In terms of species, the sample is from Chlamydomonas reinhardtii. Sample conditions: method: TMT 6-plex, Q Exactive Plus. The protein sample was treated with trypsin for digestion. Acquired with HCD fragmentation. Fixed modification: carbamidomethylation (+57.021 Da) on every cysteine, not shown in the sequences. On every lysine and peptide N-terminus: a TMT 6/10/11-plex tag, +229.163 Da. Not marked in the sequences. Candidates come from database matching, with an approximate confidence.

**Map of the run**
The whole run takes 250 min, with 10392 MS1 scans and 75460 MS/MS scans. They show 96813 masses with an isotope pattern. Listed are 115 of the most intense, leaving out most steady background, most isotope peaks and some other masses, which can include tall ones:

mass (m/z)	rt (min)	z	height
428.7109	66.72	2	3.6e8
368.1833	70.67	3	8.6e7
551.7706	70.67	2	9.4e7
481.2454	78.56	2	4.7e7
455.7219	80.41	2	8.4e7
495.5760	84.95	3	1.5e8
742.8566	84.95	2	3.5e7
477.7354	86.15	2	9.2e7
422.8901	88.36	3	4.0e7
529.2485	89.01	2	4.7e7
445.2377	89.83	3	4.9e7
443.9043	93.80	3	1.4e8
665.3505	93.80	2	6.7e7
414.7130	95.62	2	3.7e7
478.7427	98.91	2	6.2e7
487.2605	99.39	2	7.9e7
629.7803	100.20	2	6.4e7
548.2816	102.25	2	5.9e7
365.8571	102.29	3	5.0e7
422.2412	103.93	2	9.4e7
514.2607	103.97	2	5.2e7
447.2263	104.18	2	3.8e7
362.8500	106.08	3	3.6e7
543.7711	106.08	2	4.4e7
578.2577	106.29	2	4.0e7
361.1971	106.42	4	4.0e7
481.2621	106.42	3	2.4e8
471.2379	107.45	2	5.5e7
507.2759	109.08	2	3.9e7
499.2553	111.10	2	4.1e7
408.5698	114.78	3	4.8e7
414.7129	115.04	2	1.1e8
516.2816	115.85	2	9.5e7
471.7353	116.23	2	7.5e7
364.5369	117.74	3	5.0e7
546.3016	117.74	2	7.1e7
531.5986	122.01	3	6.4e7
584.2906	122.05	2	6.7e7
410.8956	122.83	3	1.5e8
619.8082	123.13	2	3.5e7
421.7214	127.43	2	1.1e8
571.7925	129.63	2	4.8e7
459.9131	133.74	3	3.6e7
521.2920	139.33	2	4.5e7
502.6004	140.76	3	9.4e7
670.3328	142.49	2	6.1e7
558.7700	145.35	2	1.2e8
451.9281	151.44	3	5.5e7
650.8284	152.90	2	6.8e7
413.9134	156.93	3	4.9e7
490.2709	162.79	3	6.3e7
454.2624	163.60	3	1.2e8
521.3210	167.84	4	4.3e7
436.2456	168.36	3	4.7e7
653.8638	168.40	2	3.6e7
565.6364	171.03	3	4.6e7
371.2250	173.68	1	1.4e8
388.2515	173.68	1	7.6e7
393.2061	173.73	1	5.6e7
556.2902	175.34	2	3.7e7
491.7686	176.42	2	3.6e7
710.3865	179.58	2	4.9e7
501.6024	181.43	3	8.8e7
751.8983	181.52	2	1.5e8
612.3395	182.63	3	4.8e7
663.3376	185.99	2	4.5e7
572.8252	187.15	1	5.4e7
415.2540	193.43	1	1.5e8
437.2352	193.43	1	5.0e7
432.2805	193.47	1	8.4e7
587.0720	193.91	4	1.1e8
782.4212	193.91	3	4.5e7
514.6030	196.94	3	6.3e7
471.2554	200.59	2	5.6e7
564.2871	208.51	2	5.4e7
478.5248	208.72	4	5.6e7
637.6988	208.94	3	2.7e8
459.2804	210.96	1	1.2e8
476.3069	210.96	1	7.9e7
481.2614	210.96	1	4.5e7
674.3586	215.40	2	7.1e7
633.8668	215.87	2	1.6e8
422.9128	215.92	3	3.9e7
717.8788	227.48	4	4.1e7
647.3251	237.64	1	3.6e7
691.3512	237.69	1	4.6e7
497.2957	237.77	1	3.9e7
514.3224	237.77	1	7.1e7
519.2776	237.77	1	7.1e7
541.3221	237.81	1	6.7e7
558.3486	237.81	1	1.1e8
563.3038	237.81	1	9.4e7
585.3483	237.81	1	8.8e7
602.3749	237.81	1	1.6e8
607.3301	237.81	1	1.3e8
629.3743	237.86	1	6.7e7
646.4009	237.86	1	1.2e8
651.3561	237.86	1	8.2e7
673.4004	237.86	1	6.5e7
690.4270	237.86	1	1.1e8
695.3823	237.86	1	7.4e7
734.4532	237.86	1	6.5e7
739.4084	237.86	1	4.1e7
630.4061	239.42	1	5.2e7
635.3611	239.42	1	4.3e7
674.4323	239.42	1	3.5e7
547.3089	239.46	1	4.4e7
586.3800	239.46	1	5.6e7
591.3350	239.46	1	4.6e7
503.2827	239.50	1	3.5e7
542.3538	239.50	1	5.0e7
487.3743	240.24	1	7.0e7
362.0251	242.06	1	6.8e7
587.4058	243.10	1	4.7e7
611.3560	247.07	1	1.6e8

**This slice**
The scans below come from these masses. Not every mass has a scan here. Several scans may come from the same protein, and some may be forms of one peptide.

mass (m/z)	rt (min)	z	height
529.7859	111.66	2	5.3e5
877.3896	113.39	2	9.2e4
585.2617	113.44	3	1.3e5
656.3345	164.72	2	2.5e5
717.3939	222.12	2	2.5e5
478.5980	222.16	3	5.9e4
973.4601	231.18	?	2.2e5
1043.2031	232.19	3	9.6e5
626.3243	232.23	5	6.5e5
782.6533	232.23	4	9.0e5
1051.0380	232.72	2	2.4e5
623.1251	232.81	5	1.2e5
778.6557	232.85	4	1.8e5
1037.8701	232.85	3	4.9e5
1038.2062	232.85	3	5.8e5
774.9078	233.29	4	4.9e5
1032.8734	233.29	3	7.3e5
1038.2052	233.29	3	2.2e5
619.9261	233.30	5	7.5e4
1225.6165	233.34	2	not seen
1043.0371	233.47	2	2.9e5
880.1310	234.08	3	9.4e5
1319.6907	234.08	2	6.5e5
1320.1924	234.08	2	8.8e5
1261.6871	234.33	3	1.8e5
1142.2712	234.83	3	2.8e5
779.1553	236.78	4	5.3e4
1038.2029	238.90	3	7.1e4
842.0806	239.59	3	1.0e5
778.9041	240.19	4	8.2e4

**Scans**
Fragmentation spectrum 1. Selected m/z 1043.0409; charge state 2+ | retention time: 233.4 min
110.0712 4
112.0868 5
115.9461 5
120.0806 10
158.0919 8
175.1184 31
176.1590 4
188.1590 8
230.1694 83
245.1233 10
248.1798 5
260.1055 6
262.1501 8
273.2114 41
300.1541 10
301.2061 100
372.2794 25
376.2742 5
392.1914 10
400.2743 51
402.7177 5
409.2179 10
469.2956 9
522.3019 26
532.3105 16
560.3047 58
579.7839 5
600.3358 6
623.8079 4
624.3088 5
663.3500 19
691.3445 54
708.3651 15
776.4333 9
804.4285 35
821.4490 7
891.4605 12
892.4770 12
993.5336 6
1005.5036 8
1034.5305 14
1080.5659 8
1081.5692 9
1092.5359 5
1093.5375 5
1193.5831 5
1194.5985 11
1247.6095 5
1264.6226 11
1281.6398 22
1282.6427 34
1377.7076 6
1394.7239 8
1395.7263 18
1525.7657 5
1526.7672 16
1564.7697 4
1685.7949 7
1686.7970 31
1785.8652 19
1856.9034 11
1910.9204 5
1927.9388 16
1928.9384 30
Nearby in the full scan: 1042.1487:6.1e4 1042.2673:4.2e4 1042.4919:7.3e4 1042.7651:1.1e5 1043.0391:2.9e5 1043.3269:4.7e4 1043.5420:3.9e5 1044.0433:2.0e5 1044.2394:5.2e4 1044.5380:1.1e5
Proposed sequence: AVCMISNSTAIGEIFSR
How sure: 99%
From: Tubulin alpha-1 chain (TUBA1, P09204) (or a close relative)
Fragment matches: imm R-17 112.0868; imm F 120.0806; y1-17 158.0919; y1 175.1184; intact tag 230.1694; y2-17 245.1233; int VC 260.1055; y2 262.1501; a1 273.2114; int IGE 300.1541; b1 301.2061; a2 372.2794; y3-17 392.1914; b2 400.2743; y3 409.2179; y4 522.3019; a3 532.3105; b3 560.3047; a4 663.3500; b4 691.3445; y6 708.3651; a5 776.4333; b5 804.4285; y7 821.4490; b6 891.4605; y9 993.5336; b7 1005.5036; parent-17^2 1034.5305; y10 1080.5659; y10 iso1 1081.5692; b8 1092.5359; b8 iso1 1093.5375; b9 1193.5831; y11 1194.5985; b10 1264.6226; y12 1281.6398; y12 iso1 1282.6427; b11 1377.7076; y13 1394.7239; y14 1525.7657; y15 1685.7949

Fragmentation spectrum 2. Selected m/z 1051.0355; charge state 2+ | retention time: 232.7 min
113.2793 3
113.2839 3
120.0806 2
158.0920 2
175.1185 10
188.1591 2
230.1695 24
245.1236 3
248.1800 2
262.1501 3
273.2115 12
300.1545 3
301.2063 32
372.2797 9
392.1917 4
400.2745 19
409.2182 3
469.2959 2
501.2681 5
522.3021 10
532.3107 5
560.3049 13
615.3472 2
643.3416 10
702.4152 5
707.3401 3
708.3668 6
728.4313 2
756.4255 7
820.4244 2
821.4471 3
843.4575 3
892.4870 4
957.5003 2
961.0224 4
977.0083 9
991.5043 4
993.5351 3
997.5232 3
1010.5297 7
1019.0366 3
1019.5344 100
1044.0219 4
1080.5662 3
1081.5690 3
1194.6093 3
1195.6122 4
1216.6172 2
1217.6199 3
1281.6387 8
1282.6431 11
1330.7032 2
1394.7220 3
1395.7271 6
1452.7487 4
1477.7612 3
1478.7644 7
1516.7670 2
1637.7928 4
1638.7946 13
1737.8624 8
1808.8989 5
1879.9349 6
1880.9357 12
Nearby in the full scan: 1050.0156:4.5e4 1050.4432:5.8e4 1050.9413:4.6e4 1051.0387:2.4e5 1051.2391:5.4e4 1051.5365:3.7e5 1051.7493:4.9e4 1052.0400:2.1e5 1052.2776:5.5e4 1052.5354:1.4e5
Relative to scan 1, the neutral mass is about 15.99 Da heavier. Shared peaks include scan 1's y4, y6, y7, y9, y10, y11, y12 and y13. Shifted by that mass: scan 1's b4 to 707.3401, b5 to 820.4244.
Proposed sequence: AVCM[Oxidation]ISNSTAIGEIFSR
How sure: 99%
From: Tubulin alpha-1 chain (TUBA1, P09204) (or a close relative)
Fragment matches: imm F 120.0806; y1-17 158.0920; y1 175.1185; intact tag 230.1695; y2-17 245.1236; y2 262.1501; a1 273.2115; int IGE 300.1545; b1 301.2063; a2 372.2797; y3-17 392.1917; b2 400.2745; y3 409.2182; y4 522.3021; a3 532.3107; b3 560.3049; b4-64 643.3416; b4 707.3401; y6 708.3668; b5-64 756.4255; b5 820.4244; y7 821.4471; b6-64 843.4575; y8 892.4870; b7-64 957.5003; y9 993.5351; parent-64^2 1019.0366; y10 1080.5662; y10 iso1 1081.5690; y11 1194.6093; y11 iso1 1195.6122; b10-64 1216.6172; b10-64 iso1 1217.6199; y12 1281.6387; y12 iso1 1282.6431; y13 1394.7220; y14-64 1477.7612; y15-64 1637.7928

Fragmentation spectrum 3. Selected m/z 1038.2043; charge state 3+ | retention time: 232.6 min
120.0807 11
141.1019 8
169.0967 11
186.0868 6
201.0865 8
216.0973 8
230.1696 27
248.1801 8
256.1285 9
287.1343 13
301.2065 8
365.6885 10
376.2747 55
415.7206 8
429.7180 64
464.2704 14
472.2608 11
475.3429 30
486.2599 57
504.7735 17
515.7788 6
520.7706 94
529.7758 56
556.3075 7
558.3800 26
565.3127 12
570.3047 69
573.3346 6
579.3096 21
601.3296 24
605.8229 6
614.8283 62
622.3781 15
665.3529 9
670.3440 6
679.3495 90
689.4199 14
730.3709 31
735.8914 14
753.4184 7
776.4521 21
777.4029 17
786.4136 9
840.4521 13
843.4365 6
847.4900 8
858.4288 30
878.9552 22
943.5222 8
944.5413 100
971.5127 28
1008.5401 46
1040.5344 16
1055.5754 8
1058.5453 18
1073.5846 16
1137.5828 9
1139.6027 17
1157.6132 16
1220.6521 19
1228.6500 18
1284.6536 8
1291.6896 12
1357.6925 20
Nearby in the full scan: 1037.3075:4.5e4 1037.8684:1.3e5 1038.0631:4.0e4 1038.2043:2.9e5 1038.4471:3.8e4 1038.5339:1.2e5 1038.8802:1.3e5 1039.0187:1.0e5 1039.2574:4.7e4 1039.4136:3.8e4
Proposed sequence: AYHEQLSVAEITNAAFEPASMM[Oxidation]VK isolated at M+1
How sure: 98%
From: Tubulin alpha-1 chain (TUBA1, P09204) (or a close relative)
Fragment matches: imm F 120.0807; int PA-28 141.1019; int PA 169.0967; int NA 186.0868; int AE 201.0865; int TN 216.0973; intact tag 230.1696; int PAS 256.1285; int TNA 287.1343; b1 301.2065; b4^2 365.6885; y1 376.2747; b5^2 429.7180; b2 464.2704; y2 475.3429; b6^2 486.2599; y7^2 504.7735; b7-18^2 520.7706; b7^2 529.7758; y3-64 558.3800; b8-18^2 570.3047; a3 573.3346; b8^2 579.3096; b3 601.3296; b9-18^2 605.8229; b9^2 614.8283; y3 622.3781; b10-18^2 670.3440; b10^2 679.3495; y4-64 689.4199; b4 730.3709; b11^2 735.8914; y4 753.4184; y5-64 776.4521; b12-18^2 777.4029; b12^2 786.4136; y5 840.4521; b13^2 843.4365; y6-64 847.4900; b5 858.4288; b14^2 878.9552; a6 943.5222; y7-64 944.5413; b6 971.5127; y7 1008.5401; b7-18 1040.5344; b7 1058.5453; y8-64 1073.5846; y8 1137.5828; b8-18 1139.6027; b8 1157.6132; y9-64 1220.6521; b9 1228.6500; y9 1284.6536; y10-64 1291.6896; b10 1357.6925

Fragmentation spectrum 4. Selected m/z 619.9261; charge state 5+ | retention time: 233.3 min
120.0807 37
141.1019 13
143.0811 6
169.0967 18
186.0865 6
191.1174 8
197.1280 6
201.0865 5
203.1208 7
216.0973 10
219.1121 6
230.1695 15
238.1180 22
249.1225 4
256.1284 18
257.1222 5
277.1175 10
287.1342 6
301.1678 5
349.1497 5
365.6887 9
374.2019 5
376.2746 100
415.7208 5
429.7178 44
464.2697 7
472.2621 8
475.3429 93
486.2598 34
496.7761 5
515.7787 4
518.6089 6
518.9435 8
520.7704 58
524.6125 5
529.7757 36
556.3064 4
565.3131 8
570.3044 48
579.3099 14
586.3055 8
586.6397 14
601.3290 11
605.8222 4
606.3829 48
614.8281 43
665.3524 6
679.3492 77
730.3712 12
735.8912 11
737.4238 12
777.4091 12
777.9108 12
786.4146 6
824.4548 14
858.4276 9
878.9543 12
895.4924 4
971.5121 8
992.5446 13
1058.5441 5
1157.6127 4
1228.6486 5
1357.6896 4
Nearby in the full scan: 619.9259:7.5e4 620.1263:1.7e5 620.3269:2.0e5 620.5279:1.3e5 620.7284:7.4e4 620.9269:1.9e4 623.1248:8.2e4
Proposed sequence: AYHEQLSVAEITNAAFEPASMMVK
How sure: 99%
From: Tubulin alpha-1 chain (TUBA1, P09204) (or a close relative)
Fragment matches: imm F 120.0807; int PA-28 141.1019; int AA 143.0811; int PA 169.0967; int NA 186.0865; int AF-28 191.1174; int AE 201.0865; int TN 216.0973; int AF 219.1121; intact tag 230.1695; int PAS-18 238.1180; int FE-28 249.1225; int PAS 256.1284; int NAA 257.1222; int FE 277.1175; int TNA 287.1342; b3^2 301.1678; b4^2 365.6887; y1 376.2746; b5^2 429.7178; b2 464.2697; y2 475.3429; b6^2 486.2598; y7^2 496.7761; b7-18^2 520.7704; b7^2 529.7757; b8-18^2 570.3044; b8^2 579.3099; b3 601.3290; b9-18^2 605.8222; y3 606.3829; b9^2 614.8281; b10^2 679.3492; b4 730.3712; b11^2 735.8912; y4 737.4238; b12-18^2 777.4091; b12-18^2 iso1 777.9108; b12^2 786.4146; y5 824.4548; b5 858.4276; b14^2 878.9543; y6 895.4924; b6 971.5121; y7 992.5446; b7 1058.5441; b8 1157.6127; b9 1228.6486; b10 1357.6896

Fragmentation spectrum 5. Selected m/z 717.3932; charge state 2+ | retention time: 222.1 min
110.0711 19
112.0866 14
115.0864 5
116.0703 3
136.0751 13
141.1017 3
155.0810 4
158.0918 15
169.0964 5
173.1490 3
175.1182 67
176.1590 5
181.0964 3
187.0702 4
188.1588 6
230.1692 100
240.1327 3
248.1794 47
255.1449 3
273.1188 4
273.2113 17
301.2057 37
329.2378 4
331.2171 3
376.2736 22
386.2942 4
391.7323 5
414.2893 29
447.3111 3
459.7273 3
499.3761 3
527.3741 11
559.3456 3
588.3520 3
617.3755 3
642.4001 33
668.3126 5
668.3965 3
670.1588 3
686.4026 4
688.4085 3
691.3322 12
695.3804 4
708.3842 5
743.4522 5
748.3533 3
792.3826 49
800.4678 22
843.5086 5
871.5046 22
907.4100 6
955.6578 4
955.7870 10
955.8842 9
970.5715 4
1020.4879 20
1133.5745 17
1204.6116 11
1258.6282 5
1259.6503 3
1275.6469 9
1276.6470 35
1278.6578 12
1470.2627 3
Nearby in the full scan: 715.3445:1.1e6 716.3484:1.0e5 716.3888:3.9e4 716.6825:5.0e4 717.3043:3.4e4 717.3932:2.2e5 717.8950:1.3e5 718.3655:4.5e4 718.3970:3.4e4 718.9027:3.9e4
Proposed sequence: ALLDTGAVSSDR
How sure: 99%
From: 5-methyltetrahydropteroyltriglutamate--homocysteine S-methyltransferase (CHLRE_03g180750v5, A8JH37)
Fragment matches: imm R-17 112.0866; y1-17 158.0918; y1 175.1182; intact tag 230.1692; y2-17 273.1188; a1 273.2113; b1 301.2057; a2 386.2942; b2 414.2893; a3 499.3761; b3 527.3741; b4 642.4001; y7 691.3322; parent-18^2 708.3842; b5 743.4522; y8 792.3826; b6 800.4678; a7 843.5086; b7 871.5046; y9 907.4100; b8 970.5715; y10 1020.4879; y11 1133.5745

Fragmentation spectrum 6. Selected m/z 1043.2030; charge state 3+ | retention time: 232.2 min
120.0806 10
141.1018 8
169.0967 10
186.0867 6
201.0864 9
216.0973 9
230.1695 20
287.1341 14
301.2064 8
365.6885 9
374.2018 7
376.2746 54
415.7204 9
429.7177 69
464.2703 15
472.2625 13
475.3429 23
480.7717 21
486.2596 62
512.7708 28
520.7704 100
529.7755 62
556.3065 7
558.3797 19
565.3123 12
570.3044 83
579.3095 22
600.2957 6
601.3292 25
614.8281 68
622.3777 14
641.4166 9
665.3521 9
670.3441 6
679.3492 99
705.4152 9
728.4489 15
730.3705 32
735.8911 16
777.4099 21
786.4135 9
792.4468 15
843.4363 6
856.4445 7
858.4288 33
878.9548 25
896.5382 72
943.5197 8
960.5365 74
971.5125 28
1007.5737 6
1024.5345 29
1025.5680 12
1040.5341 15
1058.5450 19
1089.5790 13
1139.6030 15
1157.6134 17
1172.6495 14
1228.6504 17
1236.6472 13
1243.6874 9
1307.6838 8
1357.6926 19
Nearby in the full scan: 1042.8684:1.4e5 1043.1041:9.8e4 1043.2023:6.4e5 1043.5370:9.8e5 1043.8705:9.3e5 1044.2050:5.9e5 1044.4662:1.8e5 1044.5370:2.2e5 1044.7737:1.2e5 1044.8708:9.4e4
Against scan 4, this peptide measures about 31.99 Da heavier. Shared peaks include scan 4's b9^2, b10, b10^2, b11^2, b12^2, b14^2, y1 and y2. Moved by the same mass, divided by the ion's charge: that scan's y5 to 856.4445, y7 to 1024.5345, y7^2 to 512.7708.
Proposed sequence: AYHEQLSVAEITNAAFEPASM[Oxidation]M[Oxidation]VK
How sure: 99%
From: Tubulin alpha-1 chain (TUBA1, P09204) (or a close relative)
Fragment matches: imm F 120.0806; int PA-28 141.1018; int PA 169.0967; int NA 186.0867; int AE 201.0864; int TN 216.0973; intact tag 230.1695; int TNA 287.1341; b1 301.2064; b4^2 365.6885; y1 376.2746; b5^2 429.7177; b2 464.2703; y2 475.3429; y7-64^2 480.7717; b6^2 486.2596; y7^2 512.7708; b7-18^2 520.7704; b7^2 529.7755; y3-64 558.3797; b8-18^2 570.3044; b8^2 579.3095; b3 601.3292; b9^2 614.8281; y3 622.3777; b10-18^2 670.3441; b10^2 679.3492; y4-64 705.4152; b4 730.3705; b11^2 735.8911; b12-18^2 777.4099; b12^2 786.4135; y5-64 792.4468; b13^2 843.4363; y5 856.4445; b5 858.4288; b14^2 878.9548; a6 943.5197; y7-64 960.5365; b6 971.5125; y7 1024.5345; b7-18 1040.5341; b7 1058.5450; y8-64 1089.5790; b8-18 1139.6030; b8 1157.6134; b9 1228.6504; y9-64 1236.6472; y10-64 1307.6838; b10 1357.6926

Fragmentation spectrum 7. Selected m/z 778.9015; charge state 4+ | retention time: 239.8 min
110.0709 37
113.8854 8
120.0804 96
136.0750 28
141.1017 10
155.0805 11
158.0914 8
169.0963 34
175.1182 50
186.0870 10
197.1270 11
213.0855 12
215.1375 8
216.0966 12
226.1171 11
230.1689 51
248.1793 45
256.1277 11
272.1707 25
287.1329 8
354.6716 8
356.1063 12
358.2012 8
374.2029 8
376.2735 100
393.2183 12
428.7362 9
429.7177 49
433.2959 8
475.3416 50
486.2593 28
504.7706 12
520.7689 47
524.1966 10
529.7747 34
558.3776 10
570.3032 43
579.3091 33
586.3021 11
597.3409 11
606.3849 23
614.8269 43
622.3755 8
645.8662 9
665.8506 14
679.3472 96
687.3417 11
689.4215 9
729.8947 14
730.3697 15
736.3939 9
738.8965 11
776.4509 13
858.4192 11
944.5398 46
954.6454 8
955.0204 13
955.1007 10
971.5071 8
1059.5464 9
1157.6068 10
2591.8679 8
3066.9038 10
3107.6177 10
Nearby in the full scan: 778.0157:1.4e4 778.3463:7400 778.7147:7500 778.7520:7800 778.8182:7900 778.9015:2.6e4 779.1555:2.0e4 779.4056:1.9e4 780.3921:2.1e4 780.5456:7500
Proposed sequence: AYHEQLSVAEITNAAFEPASM[Oxidation]MVK isolated at M+1
How sure: 50%
Alternative assignments: AYHEQLSVAEITN[Deamidated]AAFEPASM[Oxidation]MVK, 30%; AYHEQLSVAEITNAAFEPASMM[Oxidation]VK isolated at M+1, 10%
From: Tubulin alpha-1 chain (TUBA1, P09204) (or a close relative)
Fragment matches under the best match: imm H 110.0709; imm F 120.0804; imm Y 136.0750; int PA-28 141.1017; int NA-28 158.0914; int PA 169.0963; int NA 186.0870; int IT-18 197.1270; int IT 215.1375; int TN 216.0966; intact tag 230.1689; int PAS 256.1277; int TNA 287.1329; y1 376.2735; b5^2 429.7177; y2 475.3416; b6^2 486.2593; y7^2 504.7706; b7-18^2 520.7689; b7^2 529.7747; b8-18^2 570.3032; b8^2 579.3091; y3 606.3849; b9^2 614.8269; b10^2 679.3472; y4-64 689.4215; b4 730.3697; y4-17 736.3939; y5-64 776.4509; b5 858.4192; y7-64 944.5398; b6 971.5071; b8 1157.6068

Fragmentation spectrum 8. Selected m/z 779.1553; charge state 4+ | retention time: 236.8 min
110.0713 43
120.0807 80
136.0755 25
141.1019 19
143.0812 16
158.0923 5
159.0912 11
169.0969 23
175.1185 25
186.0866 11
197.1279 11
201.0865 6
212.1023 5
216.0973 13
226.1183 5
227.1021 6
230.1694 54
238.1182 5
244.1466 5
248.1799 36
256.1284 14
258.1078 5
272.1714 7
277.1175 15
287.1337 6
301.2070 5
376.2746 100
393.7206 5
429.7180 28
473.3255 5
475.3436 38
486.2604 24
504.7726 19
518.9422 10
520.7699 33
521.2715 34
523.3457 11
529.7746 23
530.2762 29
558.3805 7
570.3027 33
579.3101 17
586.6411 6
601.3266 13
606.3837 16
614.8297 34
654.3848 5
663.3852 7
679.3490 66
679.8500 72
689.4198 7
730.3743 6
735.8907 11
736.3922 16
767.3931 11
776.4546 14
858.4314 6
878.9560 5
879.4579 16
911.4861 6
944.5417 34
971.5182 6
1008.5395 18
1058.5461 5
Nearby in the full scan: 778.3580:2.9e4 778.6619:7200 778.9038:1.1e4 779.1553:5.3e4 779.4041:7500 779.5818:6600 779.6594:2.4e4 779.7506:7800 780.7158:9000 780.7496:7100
Proposed sequence: AYHEQLSVAEITNAAFEPASM[Oxidation]MVK isolated at M+2
How sure: 95%
From: Tubulin alpha-1 chain (TUBA1, P09204) (or a close relative)
Fragment matches: imm H 110.0713; imm F 120.0807; imm Y 136.0755; int PA-28 141.1019; int AA 143.0812; int NA-28 158.0923; int PA 169.0969; int NA 186.0866; int AE 201.0865; int TN 216.0973; int EP 227.1021; intact tag 230.1694; int PAS-18 238.1182; int PAS 256.1284; int EQ 258.1078; int FE 277.1175; int TNA 287.1337; b1 301.2070; y1 376.2746; b5^2 429.7180; y2 475.3436; b6^2 486.2604; y7^2 504.7726; b7-18^2 520.7699; b7-18^2 iso1 521.2715; b7^2 529.7746; b7^2 iso1 530.2762; b8-18^2 570.3027; b8^2 579.3101; b3 601.3266; y3 606.3837; b9^2 614.8297; b10^2 679.3490; b10^2 iso1 679.8500; y4-64 689.4198; b4 730.3743; b11^2 735.8907; y4-17 736.3922; y5-64 776.4546; b5 858.4314; b14^2 878.9560; b14^2 iso1 879.4579; y6 911.4861; y7-64 944.5417; b6 971.5182; y7 1008.5395; b7 1058.5461

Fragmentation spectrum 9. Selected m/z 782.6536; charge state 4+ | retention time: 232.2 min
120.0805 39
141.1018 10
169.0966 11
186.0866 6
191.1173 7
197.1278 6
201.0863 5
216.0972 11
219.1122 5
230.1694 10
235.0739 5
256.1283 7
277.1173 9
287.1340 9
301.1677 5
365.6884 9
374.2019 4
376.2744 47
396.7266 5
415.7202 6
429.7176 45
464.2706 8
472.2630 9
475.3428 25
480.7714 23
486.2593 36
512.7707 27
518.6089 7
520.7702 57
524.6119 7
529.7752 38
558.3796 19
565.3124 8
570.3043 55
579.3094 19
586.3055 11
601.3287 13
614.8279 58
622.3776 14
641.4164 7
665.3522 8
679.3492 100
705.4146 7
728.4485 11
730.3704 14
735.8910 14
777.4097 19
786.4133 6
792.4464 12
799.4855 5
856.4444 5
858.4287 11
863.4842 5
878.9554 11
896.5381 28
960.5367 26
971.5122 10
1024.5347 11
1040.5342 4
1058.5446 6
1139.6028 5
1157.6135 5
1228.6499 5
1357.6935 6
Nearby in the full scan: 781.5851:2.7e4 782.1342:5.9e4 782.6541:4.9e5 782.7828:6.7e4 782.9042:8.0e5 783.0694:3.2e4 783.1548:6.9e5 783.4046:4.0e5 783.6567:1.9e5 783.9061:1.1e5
Same neutral mass as scan 6, in a different charge state and at about the same time. The peaks in common include scan 6's b12^2, b14^2, y1, y2, y3, y5, y7 and y7^2.
Proposed sequence: AYHEQLSVAEITNAAFEPASM[Oxidation]M[Oxidation]VK
How sure: 99%
From: Tubulin alpha-1 chain (TUBA1, P09204) (or a close relative)
Fragment matches: imm F 120.0805; int PA-28 141.1018; int PA 169.0966; int NA 186.0866; int AF-28 191.1173; int AE 201.0863; int TN 216.0972; int AF 219.1122; intact tag 230.1694; int SM[Oxidation] 235.0739; int PAS 256.1283; int FE 277.1173; int TNA 287.1340; b3^2 301.1677; b4^2 365.6884; y1 376.2744; b5^2 429.7176; b2 464.2706; y2 475.3428; y7-64^2 480.7714; b6^2 486.2593; y7^2 512.7707; b7-18^2 520.7702; b7^2 529.7752; y3-64 558.3796; b8-18^2 570.3043; b8^2 579.3094; b3 601.3287; b9^2 614.8279; y3 622.3776; b10^2 679.3492; y4-64 705.4146; b4 730.3704; b11^2 735.8910; b12-18^2 777.4097; b12^2 786.4133; y5-64 792.4464; y5 856.4444; b5 858.4287; y6-64 863.4842; b14^2 878.9554; y7-64 960.5367; b6 971.5122; y7 1024.5347; b7-18 1040.5342; b7 1058.5446; b8-18 1139.6028; b8 1157.6135; b9 1228.6499; b10 1357.6935

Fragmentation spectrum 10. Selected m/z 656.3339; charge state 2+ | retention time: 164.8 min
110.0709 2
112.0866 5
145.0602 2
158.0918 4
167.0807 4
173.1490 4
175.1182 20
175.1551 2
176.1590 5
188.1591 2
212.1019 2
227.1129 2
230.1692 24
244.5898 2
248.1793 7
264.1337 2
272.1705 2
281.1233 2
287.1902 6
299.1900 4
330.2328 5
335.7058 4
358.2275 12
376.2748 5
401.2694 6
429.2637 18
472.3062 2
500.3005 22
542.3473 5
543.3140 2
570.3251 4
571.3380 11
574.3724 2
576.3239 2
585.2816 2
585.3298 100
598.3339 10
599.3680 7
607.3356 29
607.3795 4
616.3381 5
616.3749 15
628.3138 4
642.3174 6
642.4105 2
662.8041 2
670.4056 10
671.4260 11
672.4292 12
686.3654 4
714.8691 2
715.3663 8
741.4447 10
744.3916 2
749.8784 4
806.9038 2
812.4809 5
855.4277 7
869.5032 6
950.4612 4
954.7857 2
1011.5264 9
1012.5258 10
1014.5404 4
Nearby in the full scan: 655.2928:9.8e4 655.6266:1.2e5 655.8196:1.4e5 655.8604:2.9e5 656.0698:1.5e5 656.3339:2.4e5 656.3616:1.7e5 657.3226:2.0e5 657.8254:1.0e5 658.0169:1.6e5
Proposed sequence: GAALGAAAGTS[Phospho]R
How sure: 80%
Alternative assignments: GAALGAAAGT[Phospho]SR, 20%
The doubt is over which residue is modified.
From: 5-methyltetrahydropteroyltriglutamate--homocysteine S-methyltransferase (CHLRE_03g180750v5, A8JH37)
Fragment matches under the best match: imm R-17 112.0866; y1-17 158.0918; y1 175.1182; intact tag 230.1692; b1 287.1902; a2 330.2328; b2 358.2275; a3 401.2694; b3 429.2637; b4 542.3473; b5 599.3680; a6 642.4105; b6 670.4056; b7 741.4447; b8 812.4809; b9 869.5032

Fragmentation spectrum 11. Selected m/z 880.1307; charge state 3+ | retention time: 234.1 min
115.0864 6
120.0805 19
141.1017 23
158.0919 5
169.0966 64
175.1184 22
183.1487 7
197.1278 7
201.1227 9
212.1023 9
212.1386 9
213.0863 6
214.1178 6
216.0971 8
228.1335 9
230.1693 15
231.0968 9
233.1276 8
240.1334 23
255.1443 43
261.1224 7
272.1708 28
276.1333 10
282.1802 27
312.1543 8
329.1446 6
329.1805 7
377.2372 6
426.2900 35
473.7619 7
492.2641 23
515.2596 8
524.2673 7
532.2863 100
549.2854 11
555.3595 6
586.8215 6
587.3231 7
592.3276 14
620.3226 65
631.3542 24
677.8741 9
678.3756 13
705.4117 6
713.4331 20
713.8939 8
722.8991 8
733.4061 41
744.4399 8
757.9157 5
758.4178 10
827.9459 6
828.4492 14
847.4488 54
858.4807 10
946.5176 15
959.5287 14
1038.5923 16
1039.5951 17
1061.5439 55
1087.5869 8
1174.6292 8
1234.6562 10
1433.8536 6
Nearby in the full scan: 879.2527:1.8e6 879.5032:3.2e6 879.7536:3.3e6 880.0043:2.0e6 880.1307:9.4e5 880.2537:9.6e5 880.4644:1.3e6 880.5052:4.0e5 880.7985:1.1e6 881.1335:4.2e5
Proposed sequence: FDGALNVDITEFQTNLVPYPR
How sure: 99%
From: Tubulin alpha-1 chain (TUBA1, P09204) (or a close relative)
Fragment matches: imm F 120.0805; y1-17 158.0919; y1 175.1184; int VP 197.1278; int TE-18 213.0863; int NV 214.1178; int TN 216.0971; int LN 228.1335; intact tag 230.1693; int TE 231.0968; int PY-28 233.1276; y2-17 255.1443; int PY 261.1224; y2 272.1708; int FQ 276.1333; int NVD 329.1446; int TNL 329.1805; b1 377.2372; b2 492.2641; y4-17 515.2596; y4 532.2863; b3 549.2854; a4 592.3276; b4 620.3226; y5 631.3542; a5 705.4117; b5 733.4061; y6 744.4399; b6 847.4488; y7 858.4807; b7 946.5176; y8 959.5287; b8 1061.5439; y9 1087.5869; b9 1174.6292; y10 1234.6562

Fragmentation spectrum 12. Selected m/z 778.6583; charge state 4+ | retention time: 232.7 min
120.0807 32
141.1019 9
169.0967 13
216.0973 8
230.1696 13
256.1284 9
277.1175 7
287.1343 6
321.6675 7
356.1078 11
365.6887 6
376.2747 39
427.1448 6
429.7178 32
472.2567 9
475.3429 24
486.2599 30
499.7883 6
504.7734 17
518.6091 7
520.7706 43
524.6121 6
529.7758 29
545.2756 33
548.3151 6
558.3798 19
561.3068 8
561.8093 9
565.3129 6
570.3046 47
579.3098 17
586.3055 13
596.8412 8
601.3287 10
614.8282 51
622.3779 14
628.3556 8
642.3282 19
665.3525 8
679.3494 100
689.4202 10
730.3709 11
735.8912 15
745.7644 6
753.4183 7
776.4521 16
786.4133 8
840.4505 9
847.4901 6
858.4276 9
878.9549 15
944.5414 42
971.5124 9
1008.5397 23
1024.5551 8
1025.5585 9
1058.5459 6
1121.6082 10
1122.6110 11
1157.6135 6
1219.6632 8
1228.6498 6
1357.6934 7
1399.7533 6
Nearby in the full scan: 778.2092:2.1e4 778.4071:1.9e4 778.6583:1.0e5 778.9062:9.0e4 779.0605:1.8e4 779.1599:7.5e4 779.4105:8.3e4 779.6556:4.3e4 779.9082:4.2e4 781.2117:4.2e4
Compared with scan 9, the neutral mass is about 15.98 Da lighter. Shared peaks include scan 9's b10, b10^2, b11^2, b12^2, b14^2, y1, y2 and y3. Shifted by that mass, divided by the ion's charge: scan 9's y5 to 840.4505, y7 to 1008.5397, y7^2 to 504.7734.
Proposed sequence: AYHEQLSVAEITNAAFEPASMM[Oxidation]VK
How sure: 85%
Alternative assignments: anything else, 15%
From: Tubulin alpha-1 chain (TUBA1, P09204) (or a close relative)
Fragment matches: imm F 120.0807; int PA-28 141.1019; int PA 169.0967; int TN 216.0973; intact tag 230.1696; int PAS 256.1284; int FE 277.1175; int TNA 287.1343; b4^2 365.6887; y1 376.2747; b5^2 429.7178; y2 475.3429; b6^2 486.2599; y7^2 504.7734; b7-18^2 520.7706; b7^2 529.7758; y3-64 558.3798; b8-18^2 570.3046; b8^2 579.3098; b3 601.3287; b9^2 614.8282; y3 622.3779; b10^2 679.3494; y4-64 689.4202; b4 730.3709; b11^2 735.8912; y4 753.4183; y5-64 776.4521; b12^2 786.4133; y5 840.4505; y6-64 847.4901; b5 858.4276; b14^2 878.9549; y7-64 944.5414; b6 971.5124; y7 1008.5397; b7 1058.5459; b8 1157.6135; b9 1228.6498; b10 1357.6934

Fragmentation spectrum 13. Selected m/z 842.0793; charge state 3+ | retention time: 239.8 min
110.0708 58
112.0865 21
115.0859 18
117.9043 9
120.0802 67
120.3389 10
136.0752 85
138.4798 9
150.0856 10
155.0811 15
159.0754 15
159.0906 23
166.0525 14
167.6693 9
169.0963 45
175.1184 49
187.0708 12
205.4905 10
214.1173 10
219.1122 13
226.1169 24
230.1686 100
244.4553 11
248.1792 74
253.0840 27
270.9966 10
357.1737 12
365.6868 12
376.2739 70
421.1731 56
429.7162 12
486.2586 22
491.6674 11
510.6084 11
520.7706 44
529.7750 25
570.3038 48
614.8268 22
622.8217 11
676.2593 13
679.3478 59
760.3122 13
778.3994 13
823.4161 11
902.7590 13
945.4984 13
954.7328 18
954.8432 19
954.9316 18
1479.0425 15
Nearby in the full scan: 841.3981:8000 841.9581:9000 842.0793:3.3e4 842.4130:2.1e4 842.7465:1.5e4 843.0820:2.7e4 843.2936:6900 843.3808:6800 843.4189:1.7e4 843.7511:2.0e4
Compared with scan 12, this peptide measures about 587.39 Da lighter. Shared peaks include scan 12's b4^2, b5^2, b6^2, b7^2, b9^2 and b10^2.
Proposed sequence: AYHEQLSVAEITNAAFEPASM[Oxidation]
How sure: 90%
From: Tubulin alpha-1 chain (TUBA1, P09204) (or a close relative)
Fragment matches: imm H 110.0708; imm F 120.0802; imm Y 136.0752; int AS 159.0754; y1 166.0525; int PA 169.0963; int AF 219.1122; intact tag 230.1686; y2 253.0840; y4-64 357.1737; b4^2 365.6868; y4 421.1731; b5^2 429.7162; b6^2 486.2586; b7-18^2 520.7706; b7^2 529.7750; b8-18^2 570.3038; b9^2 614.8268; b10^2 679.3478

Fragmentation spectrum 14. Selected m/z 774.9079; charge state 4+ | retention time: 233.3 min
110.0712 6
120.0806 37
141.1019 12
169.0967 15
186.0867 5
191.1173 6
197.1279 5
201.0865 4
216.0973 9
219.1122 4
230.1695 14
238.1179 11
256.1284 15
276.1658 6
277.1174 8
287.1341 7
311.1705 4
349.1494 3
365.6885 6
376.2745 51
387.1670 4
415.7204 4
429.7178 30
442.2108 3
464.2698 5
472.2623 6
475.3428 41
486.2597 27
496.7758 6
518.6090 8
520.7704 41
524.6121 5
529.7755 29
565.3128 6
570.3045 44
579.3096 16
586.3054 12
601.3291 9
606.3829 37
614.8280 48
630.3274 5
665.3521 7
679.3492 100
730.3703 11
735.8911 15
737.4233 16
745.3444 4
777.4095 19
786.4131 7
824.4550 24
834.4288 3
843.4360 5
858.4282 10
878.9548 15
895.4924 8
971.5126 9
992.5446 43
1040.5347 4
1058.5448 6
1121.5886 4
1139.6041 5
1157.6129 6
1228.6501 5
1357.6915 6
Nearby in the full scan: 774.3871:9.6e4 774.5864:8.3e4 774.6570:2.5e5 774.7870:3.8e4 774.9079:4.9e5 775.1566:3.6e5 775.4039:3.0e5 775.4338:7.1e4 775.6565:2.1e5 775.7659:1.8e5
Proposed sequence: AYHEQLSVAEITNAAFEPASMMVK isolated at M+1
How sure: 99%
From: Tubulin alpha-1 chain (TUBA1, P09204) (or a close relative)
Fragment matches: imm H 110.0712; imm F 120.0806; int PA-28 141.1019; int PA 169.0967; int NA 186.0867; int AF-28 191.1173; int AE 201.0865; int TN 216.0973; int AF 219.1122; intact tag 230.1695; int PAS-18 238.1179; int PAS 256.1284; int FE 277.1174; int TNA 287.1341; b4^2 365.6885; y1 376.2745; int PASM 387.1670; b5^2 429.7178; b2 464.2698; y2 475.3428; b6^2 486.2597; y7^2 496.7758; b7-18^2 520.7704; b7^2 529.7755; b8-18^2 570.3045; b8^2 579.3096; b3 601.3291; y3 606.3829; b9^2 614.8280; b10^2 679.3492; b4 730.3703; b11^2 735.8911; y4 737.4233; b12-18^2 777.4095; b12^2 786.4131; y5 824.4550; b13-18^2 834.4288; b13^2 843.4360; b5 858.4282; b14^2 878.9548; y6 895.4924; b6 971.5126; y7 992.5446; b7-18 1040.5347; b7 1058.5448; y8 1121.5886; b8-18 1139.6041; b8 1157.6129; b9 1228.6501; b10 1357.6915

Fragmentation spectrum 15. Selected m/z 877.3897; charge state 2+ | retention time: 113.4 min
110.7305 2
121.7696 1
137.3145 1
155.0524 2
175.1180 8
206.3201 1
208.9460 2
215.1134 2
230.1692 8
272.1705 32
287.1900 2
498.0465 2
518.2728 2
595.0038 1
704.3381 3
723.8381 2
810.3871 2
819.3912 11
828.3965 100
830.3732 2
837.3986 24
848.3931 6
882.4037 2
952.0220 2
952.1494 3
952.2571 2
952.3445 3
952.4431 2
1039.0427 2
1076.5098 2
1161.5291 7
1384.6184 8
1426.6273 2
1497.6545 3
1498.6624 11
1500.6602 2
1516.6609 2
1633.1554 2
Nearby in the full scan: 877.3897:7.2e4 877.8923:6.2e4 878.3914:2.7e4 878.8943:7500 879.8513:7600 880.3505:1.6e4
Proposed sequence: GSGSGEGSAGGAGPGS[Phospho]PR
How sure: 90%
From: EF-hand domain-containing protein (CHLRE_14g618000v5, A0A2K3CXQ9)
Fragment matches: y1 175.1180; intact tag 230.1692; y2 272.1705; b1 287.1900; b4 518.2728; b6 704.3381; parent-98^2 828.3965; b8-18 830.3732; b8 848.3931; b13 1161.5291; b16-98 1384.6184

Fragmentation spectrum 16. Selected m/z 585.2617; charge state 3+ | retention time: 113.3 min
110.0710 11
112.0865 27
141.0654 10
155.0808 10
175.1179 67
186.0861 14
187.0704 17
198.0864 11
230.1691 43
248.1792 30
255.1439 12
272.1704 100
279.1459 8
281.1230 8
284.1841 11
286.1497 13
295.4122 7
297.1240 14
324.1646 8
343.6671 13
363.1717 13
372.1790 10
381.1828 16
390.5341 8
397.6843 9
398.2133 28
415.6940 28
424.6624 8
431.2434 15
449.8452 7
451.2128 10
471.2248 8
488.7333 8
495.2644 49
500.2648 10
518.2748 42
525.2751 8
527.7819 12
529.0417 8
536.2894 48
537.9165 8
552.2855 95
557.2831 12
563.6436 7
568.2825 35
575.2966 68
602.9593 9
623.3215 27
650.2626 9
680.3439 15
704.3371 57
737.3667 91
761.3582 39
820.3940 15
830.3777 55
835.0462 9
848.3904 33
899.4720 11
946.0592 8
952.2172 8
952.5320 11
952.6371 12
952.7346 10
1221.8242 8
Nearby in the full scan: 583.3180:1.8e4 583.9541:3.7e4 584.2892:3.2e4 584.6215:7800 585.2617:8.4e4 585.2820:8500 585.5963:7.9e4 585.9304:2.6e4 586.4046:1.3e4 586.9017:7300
Same neutral mass as scan 15, at another charge and at about the same time. Recurring here: that scan's b4, b6, b8, y1 and y2.
Proposed sequence: GSGSGEGSAGGAGPGS[Phospho]PR
How sure: 99%
From: EF-hand domain-containing protein (CHLRE_14g618000v5, A0A2K3CXQ9)
Fragment matches: imm R-17 112.0865; int GP 155.0808; y1 175.1179; int AGG 186.0861; int GE 187.0704; intact tag 230.1691; y2-17 255.1439; y2 272.1704; y5^2 297.1240; y4-98 398.2133; b3 431.2434; y5-98 495.2644; b4-18 500.2648; b4 518.2748; y6-98 552.2855; b5-18 557.2831; b5 575.2966; y7-98 623.3215; y6 650.2626; y8-98 680.3439; b6 704.3371; y9-98 737.3667; b7 761.3582; a8 820.3940; b8-18 830.3777; b8 848.3904

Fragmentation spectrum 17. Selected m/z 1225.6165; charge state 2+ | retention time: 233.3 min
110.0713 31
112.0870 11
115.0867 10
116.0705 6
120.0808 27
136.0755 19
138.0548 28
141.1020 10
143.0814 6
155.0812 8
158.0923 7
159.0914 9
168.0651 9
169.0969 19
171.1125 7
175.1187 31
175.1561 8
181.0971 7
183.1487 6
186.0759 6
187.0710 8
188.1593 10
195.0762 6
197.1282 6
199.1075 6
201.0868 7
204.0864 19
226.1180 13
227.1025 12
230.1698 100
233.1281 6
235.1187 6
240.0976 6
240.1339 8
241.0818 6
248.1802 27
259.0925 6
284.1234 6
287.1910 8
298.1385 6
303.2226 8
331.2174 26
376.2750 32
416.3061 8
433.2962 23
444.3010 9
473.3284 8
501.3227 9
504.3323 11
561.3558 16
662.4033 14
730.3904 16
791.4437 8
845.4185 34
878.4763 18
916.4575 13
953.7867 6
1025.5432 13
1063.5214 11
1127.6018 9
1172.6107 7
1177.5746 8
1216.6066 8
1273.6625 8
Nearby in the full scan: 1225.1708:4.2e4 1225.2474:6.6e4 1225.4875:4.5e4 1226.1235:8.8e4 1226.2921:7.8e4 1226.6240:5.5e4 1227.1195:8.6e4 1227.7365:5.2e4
Proposed sequence: TIGGGDDAFNTFFSETGAGK
How sure: 99%
From: Tubulin alpha-1 chain (TUBA1, P09204) (or a close relative)
Fragment matches: imm F 120.0808; intact tag 230.1698; a1 303.2226; b1 331.2174; y1 376.2750; a2 416.3061; y2 433.2962; b2 444.3010; a3 473.3284; b3 501.3227; y3 504.3323; y4 561.3558; y5 662.4033; b6 730.3904; y6 791.4437; b7 845.4185; y7 878.4763; b8 916.4575; y8 1025.5432; b9 1063.5214; y9 1172.6107; b10 1177.5746; parent-18^2 1216.6066; y10 1273.6625

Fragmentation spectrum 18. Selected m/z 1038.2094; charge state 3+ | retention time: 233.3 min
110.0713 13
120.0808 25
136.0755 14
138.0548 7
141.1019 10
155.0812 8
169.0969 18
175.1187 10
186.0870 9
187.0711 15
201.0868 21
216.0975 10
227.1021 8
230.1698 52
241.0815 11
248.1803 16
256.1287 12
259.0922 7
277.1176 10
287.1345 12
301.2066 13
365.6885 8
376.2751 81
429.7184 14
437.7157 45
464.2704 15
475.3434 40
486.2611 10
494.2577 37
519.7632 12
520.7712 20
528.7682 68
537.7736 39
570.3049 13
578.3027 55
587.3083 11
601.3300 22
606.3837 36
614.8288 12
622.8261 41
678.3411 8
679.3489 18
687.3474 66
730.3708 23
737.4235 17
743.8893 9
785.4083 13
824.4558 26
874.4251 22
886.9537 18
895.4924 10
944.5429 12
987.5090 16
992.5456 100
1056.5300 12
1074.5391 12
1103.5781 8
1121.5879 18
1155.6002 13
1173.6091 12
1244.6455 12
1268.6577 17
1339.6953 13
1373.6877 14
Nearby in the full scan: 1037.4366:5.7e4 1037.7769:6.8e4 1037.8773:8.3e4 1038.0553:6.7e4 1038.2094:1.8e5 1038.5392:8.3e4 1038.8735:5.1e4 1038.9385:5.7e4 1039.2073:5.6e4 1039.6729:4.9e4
Proposed sequence: AYH[Oxidation]EQLSVAEITNAAFEPASMMVK isolated at M+1
How sure: 90%
From: Tubulin alpha-1 chain (TUBA1, P09204) (or a close relative)
Fragment matches: imm H 110.0713; imm F 120.0808; imm Y 136.0755; int PA-28 141.1019; int PA 169.0969; int NA 186.0870; int AE 201.0868; int TN 216.0975; int EP 227.1021; intact tag 230.1698; int PAS 256.1287; int FE 277.1176; int TNA 287.1345; b1 301.2066; y1 376.2751; b5^2 437.7157; b2 464.2704; y2 475.3434; b6^2 494.2577; b7-18^2 528.7682; b7^2 537.7736; b8-18^2 578.3027; b8^2 587.3083; y3 606.3837; b9^2 622.8261; b10-18^2 678.3411; b10^2 687.3474; y4 737.4235; b11^2 743.8893; b12-18^2 785.4083; y5 824.4558; b5 874.4251; b14^2 886.9537; y6 895.4924; b6 987.5090; y7 992.5456; b7-18 1056.5300; b7 1074.5391; y8-18 1103.5781; y8 1121.5879; b8-18 1155.6002; b8 1173.6091; b9 1244.6455; y9 1268.6577; y10 1339.6953; b10 1373.6877

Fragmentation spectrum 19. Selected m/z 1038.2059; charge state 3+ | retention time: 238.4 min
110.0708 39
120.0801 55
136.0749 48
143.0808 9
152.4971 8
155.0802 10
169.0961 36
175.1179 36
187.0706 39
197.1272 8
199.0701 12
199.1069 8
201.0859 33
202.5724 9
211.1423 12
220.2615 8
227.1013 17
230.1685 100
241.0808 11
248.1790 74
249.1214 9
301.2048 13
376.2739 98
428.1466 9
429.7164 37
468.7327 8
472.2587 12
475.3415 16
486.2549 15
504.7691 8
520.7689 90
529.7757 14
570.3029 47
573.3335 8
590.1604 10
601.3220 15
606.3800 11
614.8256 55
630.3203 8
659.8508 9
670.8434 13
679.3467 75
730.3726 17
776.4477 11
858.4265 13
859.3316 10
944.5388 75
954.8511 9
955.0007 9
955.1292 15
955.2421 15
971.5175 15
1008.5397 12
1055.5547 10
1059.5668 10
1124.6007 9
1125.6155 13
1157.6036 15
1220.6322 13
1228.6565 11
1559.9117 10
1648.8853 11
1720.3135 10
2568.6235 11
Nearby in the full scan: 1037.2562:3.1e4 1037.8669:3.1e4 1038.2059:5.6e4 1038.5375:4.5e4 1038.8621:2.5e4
Proposed sequence: AYHEQLSVAEITNAAFEPASM[Oxidation]MVK isolated at M+1
How sure: 90%
Alternative assignments: AYHEQLSVAEITNAAFEPASMM[Oxidation]VK isolated at M+1, 5%
The doubt is over which residue is modified.
From: Tubulin alpha-1 chain (TUBA1, P09204) (or a close relative)
Fragment matches under the best match: imm H 110.0708; imm F 120.0801; imm Y 136.0749; int AA 143.0808; int PA 169.0961; int EP-28 199.1069; int AE 201.0859; int EP 227.1013; intact tag 230.1685; b1 301.2048; y1 376.2739; b5^2 429.7164; y2 475.3415; b6^2 486.2549; y7^2 504.7691; b7-18^2 520.7689; b7^2 529.7757; b8-18^2 570.3029; a3 573.3335; b3 601.3220; y3 606.3800; b9^2 614.8256; b10-17^2 670.8434; b10^2 679.3467; b4 730.3726; y5-64 776.4477; b5 858.4265; y7-64 944.5388; b6 971.5175; y7 1008.5397; b8 1157.6036; b9 1228.6565

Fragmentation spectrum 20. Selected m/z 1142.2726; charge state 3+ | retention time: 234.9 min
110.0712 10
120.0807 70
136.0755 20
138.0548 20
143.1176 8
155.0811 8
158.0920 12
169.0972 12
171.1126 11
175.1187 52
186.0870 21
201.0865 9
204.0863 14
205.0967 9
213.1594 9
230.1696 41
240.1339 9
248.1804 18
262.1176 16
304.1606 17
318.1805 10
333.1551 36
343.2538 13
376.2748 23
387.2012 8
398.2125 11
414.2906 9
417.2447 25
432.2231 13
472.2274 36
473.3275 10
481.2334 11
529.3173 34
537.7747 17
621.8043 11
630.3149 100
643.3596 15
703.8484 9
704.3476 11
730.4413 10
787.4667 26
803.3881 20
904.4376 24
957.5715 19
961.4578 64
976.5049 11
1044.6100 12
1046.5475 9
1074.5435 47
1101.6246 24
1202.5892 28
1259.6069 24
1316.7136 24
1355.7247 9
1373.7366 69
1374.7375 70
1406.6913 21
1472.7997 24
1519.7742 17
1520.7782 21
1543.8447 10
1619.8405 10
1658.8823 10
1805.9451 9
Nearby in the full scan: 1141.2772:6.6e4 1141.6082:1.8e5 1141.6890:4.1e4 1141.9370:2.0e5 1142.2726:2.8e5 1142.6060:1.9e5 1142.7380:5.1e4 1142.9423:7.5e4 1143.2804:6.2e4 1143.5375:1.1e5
Proposed sequence: LADNCTGLQGFLVFNAVGGGTGSGLGSLLLER isolated at M+2
How sure: 65%
Alternative assignments: LADNCTGLQGFLVFN[Deamidated]AVGGGTGSGLGSLLLER isolated at M+1, 30%
The 1 Da shift has two readings: isotope or deamidation.
From: Tubulin alpha-1 chain (TUBA1, P09204) (or a close relative)
Fragment matches under the best match: imm F 120.0807; int GL-28 143.1176; y1-17 158.0920; int GL 171.1126; y1 175.1187; int QG 186.0870; int GF 205.0967; int LV 213.1594; intact tag 230.1696; int FN 262.1176; y2 304.1606; int GFL 318.1805; int QGF 333.1551; b1 343.2538; b2 414.2906; y3 417.2447; int VFNA 432.2231; b3 529.3173; b4 643.3596; y6 730.4413; y7 787.4667; b5 803.3881; b6 904.4376; y9 957.5715; b7 961.4578; y10 1044.6100; a8 1046.5475; b8 1074.5435; y11 1101.6246; y14 1316.7136; y15-18 1355.7247; y15 1373.7366; y15 iso1 1374.7375; b11 1406.6913; y16 1472.7997; b12 1519.7742; b12 iso1 1520.7782; y17 1543.8447

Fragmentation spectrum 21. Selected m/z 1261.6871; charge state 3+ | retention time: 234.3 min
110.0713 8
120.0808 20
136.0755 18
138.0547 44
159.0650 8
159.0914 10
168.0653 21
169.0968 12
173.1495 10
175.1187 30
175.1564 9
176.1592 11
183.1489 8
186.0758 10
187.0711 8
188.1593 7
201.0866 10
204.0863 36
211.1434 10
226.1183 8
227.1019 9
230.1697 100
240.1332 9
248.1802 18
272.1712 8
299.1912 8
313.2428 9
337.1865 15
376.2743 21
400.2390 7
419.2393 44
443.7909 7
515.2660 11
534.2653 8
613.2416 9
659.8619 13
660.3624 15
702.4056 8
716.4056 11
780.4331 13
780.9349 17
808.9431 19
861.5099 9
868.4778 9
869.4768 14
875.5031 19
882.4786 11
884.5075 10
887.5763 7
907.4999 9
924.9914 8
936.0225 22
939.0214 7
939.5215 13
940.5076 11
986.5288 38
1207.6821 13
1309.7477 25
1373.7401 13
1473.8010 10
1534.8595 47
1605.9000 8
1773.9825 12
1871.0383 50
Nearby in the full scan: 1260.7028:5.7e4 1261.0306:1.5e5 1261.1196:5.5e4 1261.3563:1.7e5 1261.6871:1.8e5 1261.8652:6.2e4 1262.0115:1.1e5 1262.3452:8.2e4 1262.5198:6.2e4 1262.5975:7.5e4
Proposed sequence: KLADNCTGLQGFLVFN[Deamidated]AVGGGTGSGLGSLLLER isolated at M+2
How sure: 60%
Alternative assignments: KLADNCTGLQGFLVFNAVGGGTGSGLGSLLLER isolated at M+3, 30%
The 1 Da shift has two readings: isotope or deamidation.
From: Tubulin alpha-1 chain (TUBA1, P09204) (or a close relative)
Fragment matches under the best match: imm F 120.0808; y1 175.1187; intact tag 230.1697; b4^2 443.7909; b8^2 659.8619; b8^2 iso1 660.3624; b9^2 716.4056; b10^2 780.4331; b10^2 iso1 780.9349; b11^2 808.9431; b12^2 882.4786; b13^2 939.0214; b13^2 iso1 939.5215; y15 1373.7401

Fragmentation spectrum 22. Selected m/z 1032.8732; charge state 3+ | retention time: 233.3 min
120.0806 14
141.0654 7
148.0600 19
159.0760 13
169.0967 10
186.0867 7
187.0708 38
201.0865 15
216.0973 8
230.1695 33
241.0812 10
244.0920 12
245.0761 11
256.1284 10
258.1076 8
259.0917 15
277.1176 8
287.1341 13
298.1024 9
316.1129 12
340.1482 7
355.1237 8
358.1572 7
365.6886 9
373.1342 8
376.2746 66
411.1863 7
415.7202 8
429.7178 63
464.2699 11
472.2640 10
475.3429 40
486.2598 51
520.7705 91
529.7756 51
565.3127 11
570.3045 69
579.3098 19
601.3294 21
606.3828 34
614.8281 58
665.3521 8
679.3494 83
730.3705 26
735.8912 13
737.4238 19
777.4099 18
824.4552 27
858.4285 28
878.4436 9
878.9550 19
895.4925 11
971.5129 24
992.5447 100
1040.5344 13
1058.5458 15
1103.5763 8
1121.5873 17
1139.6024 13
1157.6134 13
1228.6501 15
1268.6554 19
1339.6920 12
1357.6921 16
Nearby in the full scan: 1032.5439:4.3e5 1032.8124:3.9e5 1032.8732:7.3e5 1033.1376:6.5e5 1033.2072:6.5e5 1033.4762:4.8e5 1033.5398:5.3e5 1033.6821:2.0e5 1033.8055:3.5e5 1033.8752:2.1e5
Proposed sequence: AYHEQLSVAEITNAAFEPASMMVK isolated at M+1
How sure: 99%
From: Tubulin alpha-1 chain (TUBA1, P09204) (or a close relative)
Fragment matches: imm F 120.0806; int AS-18 141.0654; int AS 159.0760; int PA 169.0967; int NA 186.0867; int AE 201.0865; int TN 216.0973; intact tag 230.1695; int PAS 256.1284; int EQ 258.1076; int FE 277.1176; int TNA 287.1341; b4^2 365.6886; y1 376.2746; b5^2 429.7178; b2 464.2699; y2 475.3429; b6^2 486.2598; b7-18^2 520.7705; b7^2 529.7756; b8-18^2 570.3045; b8^2 579.3098; b3 601.3294; y3 606.3828; b9^2 614.8281; b10^2 679.3494; b4 730.3705; b11^2 735.8912; y4 737.4238; b12-18^2 777.4099; y5 824.4552; b5 858.4285; b14^2 878.9550; y6 895.4925; b6 971.5129; y7 992.5447; b7-18 1040.5344; b7 1058.5458; y8-18 1103.5763; y8 1121.5873; b8-18 1139.6024; b8 1157.6134; b9 1228.6501; y9 1268.6554; y10 1339.6920; b10 1357.6921

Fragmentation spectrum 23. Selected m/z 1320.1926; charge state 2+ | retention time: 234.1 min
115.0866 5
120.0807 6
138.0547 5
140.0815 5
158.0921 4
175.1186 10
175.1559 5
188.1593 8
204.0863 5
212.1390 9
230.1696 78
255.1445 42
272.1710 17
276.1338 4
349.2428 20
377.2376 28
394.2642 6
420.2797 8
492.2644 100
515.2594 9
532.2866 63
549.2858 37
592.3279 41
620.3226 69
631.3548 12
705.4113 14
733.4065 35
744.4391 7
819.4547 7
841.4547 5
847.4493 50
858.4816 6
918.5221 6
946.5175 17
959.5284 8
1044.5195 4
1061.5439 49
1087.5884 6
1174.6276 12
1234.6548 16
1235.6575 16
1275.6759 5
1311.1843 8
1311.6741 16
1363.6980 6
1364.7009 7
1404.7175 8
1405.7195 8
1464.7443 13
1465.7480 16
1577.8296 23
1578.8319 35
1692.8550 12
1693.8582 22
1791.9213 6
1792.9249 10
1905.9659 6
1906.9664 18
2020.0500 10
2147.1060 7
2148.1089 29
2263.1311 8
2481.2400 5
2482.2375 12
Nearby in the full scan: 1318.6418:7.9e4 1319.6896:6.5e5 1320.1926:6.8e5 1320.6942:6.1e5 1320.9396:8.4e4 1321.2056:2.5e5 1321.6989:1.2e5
Proposed sequence: FDGALNVDITEFQTNLVPYPR isolated at M+1
How sure: 99%
From: Tubulin alpha-1 chain (TUBA1, P09204) (or a close relative)
Fragment matches: imm F 120.0807; y1-17 158.0921; y1 175.1186; intact tag 230.1696; y2-17 255.1445; y2 272.1710; int FQ 276.1338; a1 349.2428; b1 377.2376; b2 492.2644; y4-17 515.2594; y4 532.2866; b3 549.2858; a4 592.3279; b4 620.3226; y5 631.3548; a5 705.4113; b5 733.4065; y6 744.4391; a6 819.4547; y7-17 841.4547; b6 847.4493; y7 858.4816; a7 918.5221; b7 946.5175; y8 959.5284; b8-17 1044.5195; b8 1061.5439; y9 1087.5884; b9 1174.6276; y10 1234.6548; y10 iso1 1235.6575; b10 1275.6759; parent-17^2 1311.1843; y11 1363.6980; y11 iso1 1364.7009; b11 1404.7175; b11 iso1 1405.7195; y12 1464.7443; y12 iso1 1465.7480; y13 1577.8296; y13 iso1 1578.8319; y14 1692.8550; y14 iso1 1693.8582; y15 1791.9213; y15 iso1 1792.9249; y16 1905.9659; y16 iso1 1906.9664; y19 2147.1060; y19 iso1 2148.1089

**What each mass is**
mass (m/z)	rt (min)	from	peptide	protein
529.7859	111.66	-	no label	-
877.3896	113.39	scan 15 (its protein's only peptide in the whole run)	GSGSGEGSAGGAGPGS[Phospho]PR	EF-hand domain-containing protein (A0A2K3CXQ9) (rests on one peptide)
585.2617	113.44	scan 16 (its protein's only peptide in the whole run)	GSGSGEGSAGGAGPGS[Phospho]PR	EF-hand domain-containing protein (A0A2K3CXQ9) (rests on one peptide)
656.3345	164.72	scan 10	GAALGAAAGTS[Phospho]R (site uncertain)	5-methyltetrahydropteroyltriglutamate--homocysteine S-methyltransferase (A8JH37)
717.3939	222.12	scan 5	ALLDTGAVSSDR	5-methyltetrahydropteroyltriglutamate--homocysteine S-methyltransferase (A8JH37)
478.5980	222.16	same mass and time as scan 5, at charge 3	ALLDTGAVSSDR	5-methyltetrahydropteroyltriglutamate--homocysteine S-methyltransferase (A8JH37)
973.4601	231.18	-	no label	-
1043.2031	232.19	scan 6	AYHEQLSVAEITNAAFEPASM[Oxidation]M[Oxidation]VK	TUBA1 (or a close relative)
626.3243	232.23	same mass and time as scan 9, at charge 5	AYHEQLSVAEITNAAFEPASM[Oxidation]M[Oxidation]VK	TUBA1 (or a close relative)
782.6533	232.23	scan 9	AYHEQLSVAEITNAAFEPASM[Oxidation]M[Oxidation]VK	TUBA1 (or a close relative)
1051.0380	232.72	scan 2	AVCM[Oxidation]ISNSTAIGEIFSR	TUBA1 (or a close relative)
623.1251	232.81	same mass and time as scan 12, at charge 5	AYHEQLSVAEITNAAFEPASMM[Oxidation]VK	TUBA1 (or a close relative)
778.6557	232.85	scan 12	AYHEQLSVAEITNAAFEPASMM[Oxidation]VK	TUBA1 (or a close relative)
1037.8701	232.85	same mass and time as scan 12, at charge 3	AYHEQLSVAEITNAAFEPASMM[Oxidation]VK	TUBA1 (or a close relative)
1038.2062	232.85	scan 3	AYHEQLSVAEITNAAFEPASMM[Oxidation]VK isolated at M+1	TUBA1 (or a close relative)
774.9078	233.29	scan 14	AYHEQLSVAEITNAAFEPASMMVK isolated at M+1	TUBA1 (or a close relative)
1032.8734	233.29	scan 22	AYHEQLSVAEITNAAFEPASMMVK isolated at M+1	TUBA1 (or a close relative)
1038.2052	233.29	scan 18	AYH[Oxidation]EQLSVAEITNAAFEPASMMVK isolated at M+1	TUBA1 (or a close relative)
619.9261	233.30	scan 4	AYHEQLSVAEITNAAFEPASMMVK	TUBA1 (or a close relative)
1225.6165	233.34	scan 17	TIGGGDDAFNTFFSETGAGK	TUBA1 (or a close relative)
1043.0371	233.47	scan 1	AVCMISNSTAIGEIFSR	TUBA1 (or a close relative)
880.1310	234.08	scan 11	FDGALNVDITEFQTNLVPYPR	TUBA1 (or a close relative)
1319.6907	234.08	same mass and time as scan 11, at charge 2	FDGALNVDITEFQTNLVPYPR	TUBA1 (or a close relative)
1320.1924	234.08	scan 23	FDGALNVDITEFQTNLVPYPR isolated at M+1	TUBA1 (or a close relative)
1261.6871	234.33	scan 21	KLADNCTGLQGFLVFN[Deamidated]AVGGGTGSGLGSLLLER isolated at M+2 (uncertain)	TUBA1 (or a close relative)
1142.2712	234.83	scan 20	LADNCTGLQGFLVFNAVGGGTGSGLGSLLLER isolated at M+2 (uncertain)	TUBA1 (or a close relative)
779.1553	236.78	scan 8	AYHEQLSVAEITNAAFEPASM[Oxidation]MVK isolated at M+2	TUBA1 (or a close relative)
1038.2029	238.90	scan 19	AYHEQLSVAEITNAAFEPASM[Oxidation]MVK isolated at M+1 (site uncertain)	TUBA1 (or a close relative)
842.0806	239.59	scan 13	AYHEQLSVAEITNAAFEPASM[Oxidation]	TUBA1 (or a close relative)
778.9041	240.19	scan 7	AYHEQLSVAEITNAAFEPASM[Oxidation]MVK isolated at M+1 (modification uncertain)	TUBA1 (or a close relative)

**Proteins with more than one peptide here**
- Scans 1, 2, 3, 4, 6, 7, 8, 9, 11, 12, 13, 14, 17, 18, 19, 20, 21, 22 and 23: 7 peptides of Tubulin alpha-1 chain (TUBA1, P09204). These scans cover residues 41-60, 124-156, 244-264, 281-304 and 374-390 of its 451 residues. Each could also come from a close relative.
- Scans 5 and 10: 2 peptides of 5-methyltetrahydropteroyltriglutamate--homocysteine S-methyltransferase (CHLRE_03g180750v5, A8JH37). These scans cover residues 319-330 and 798-809 of its 815 residues.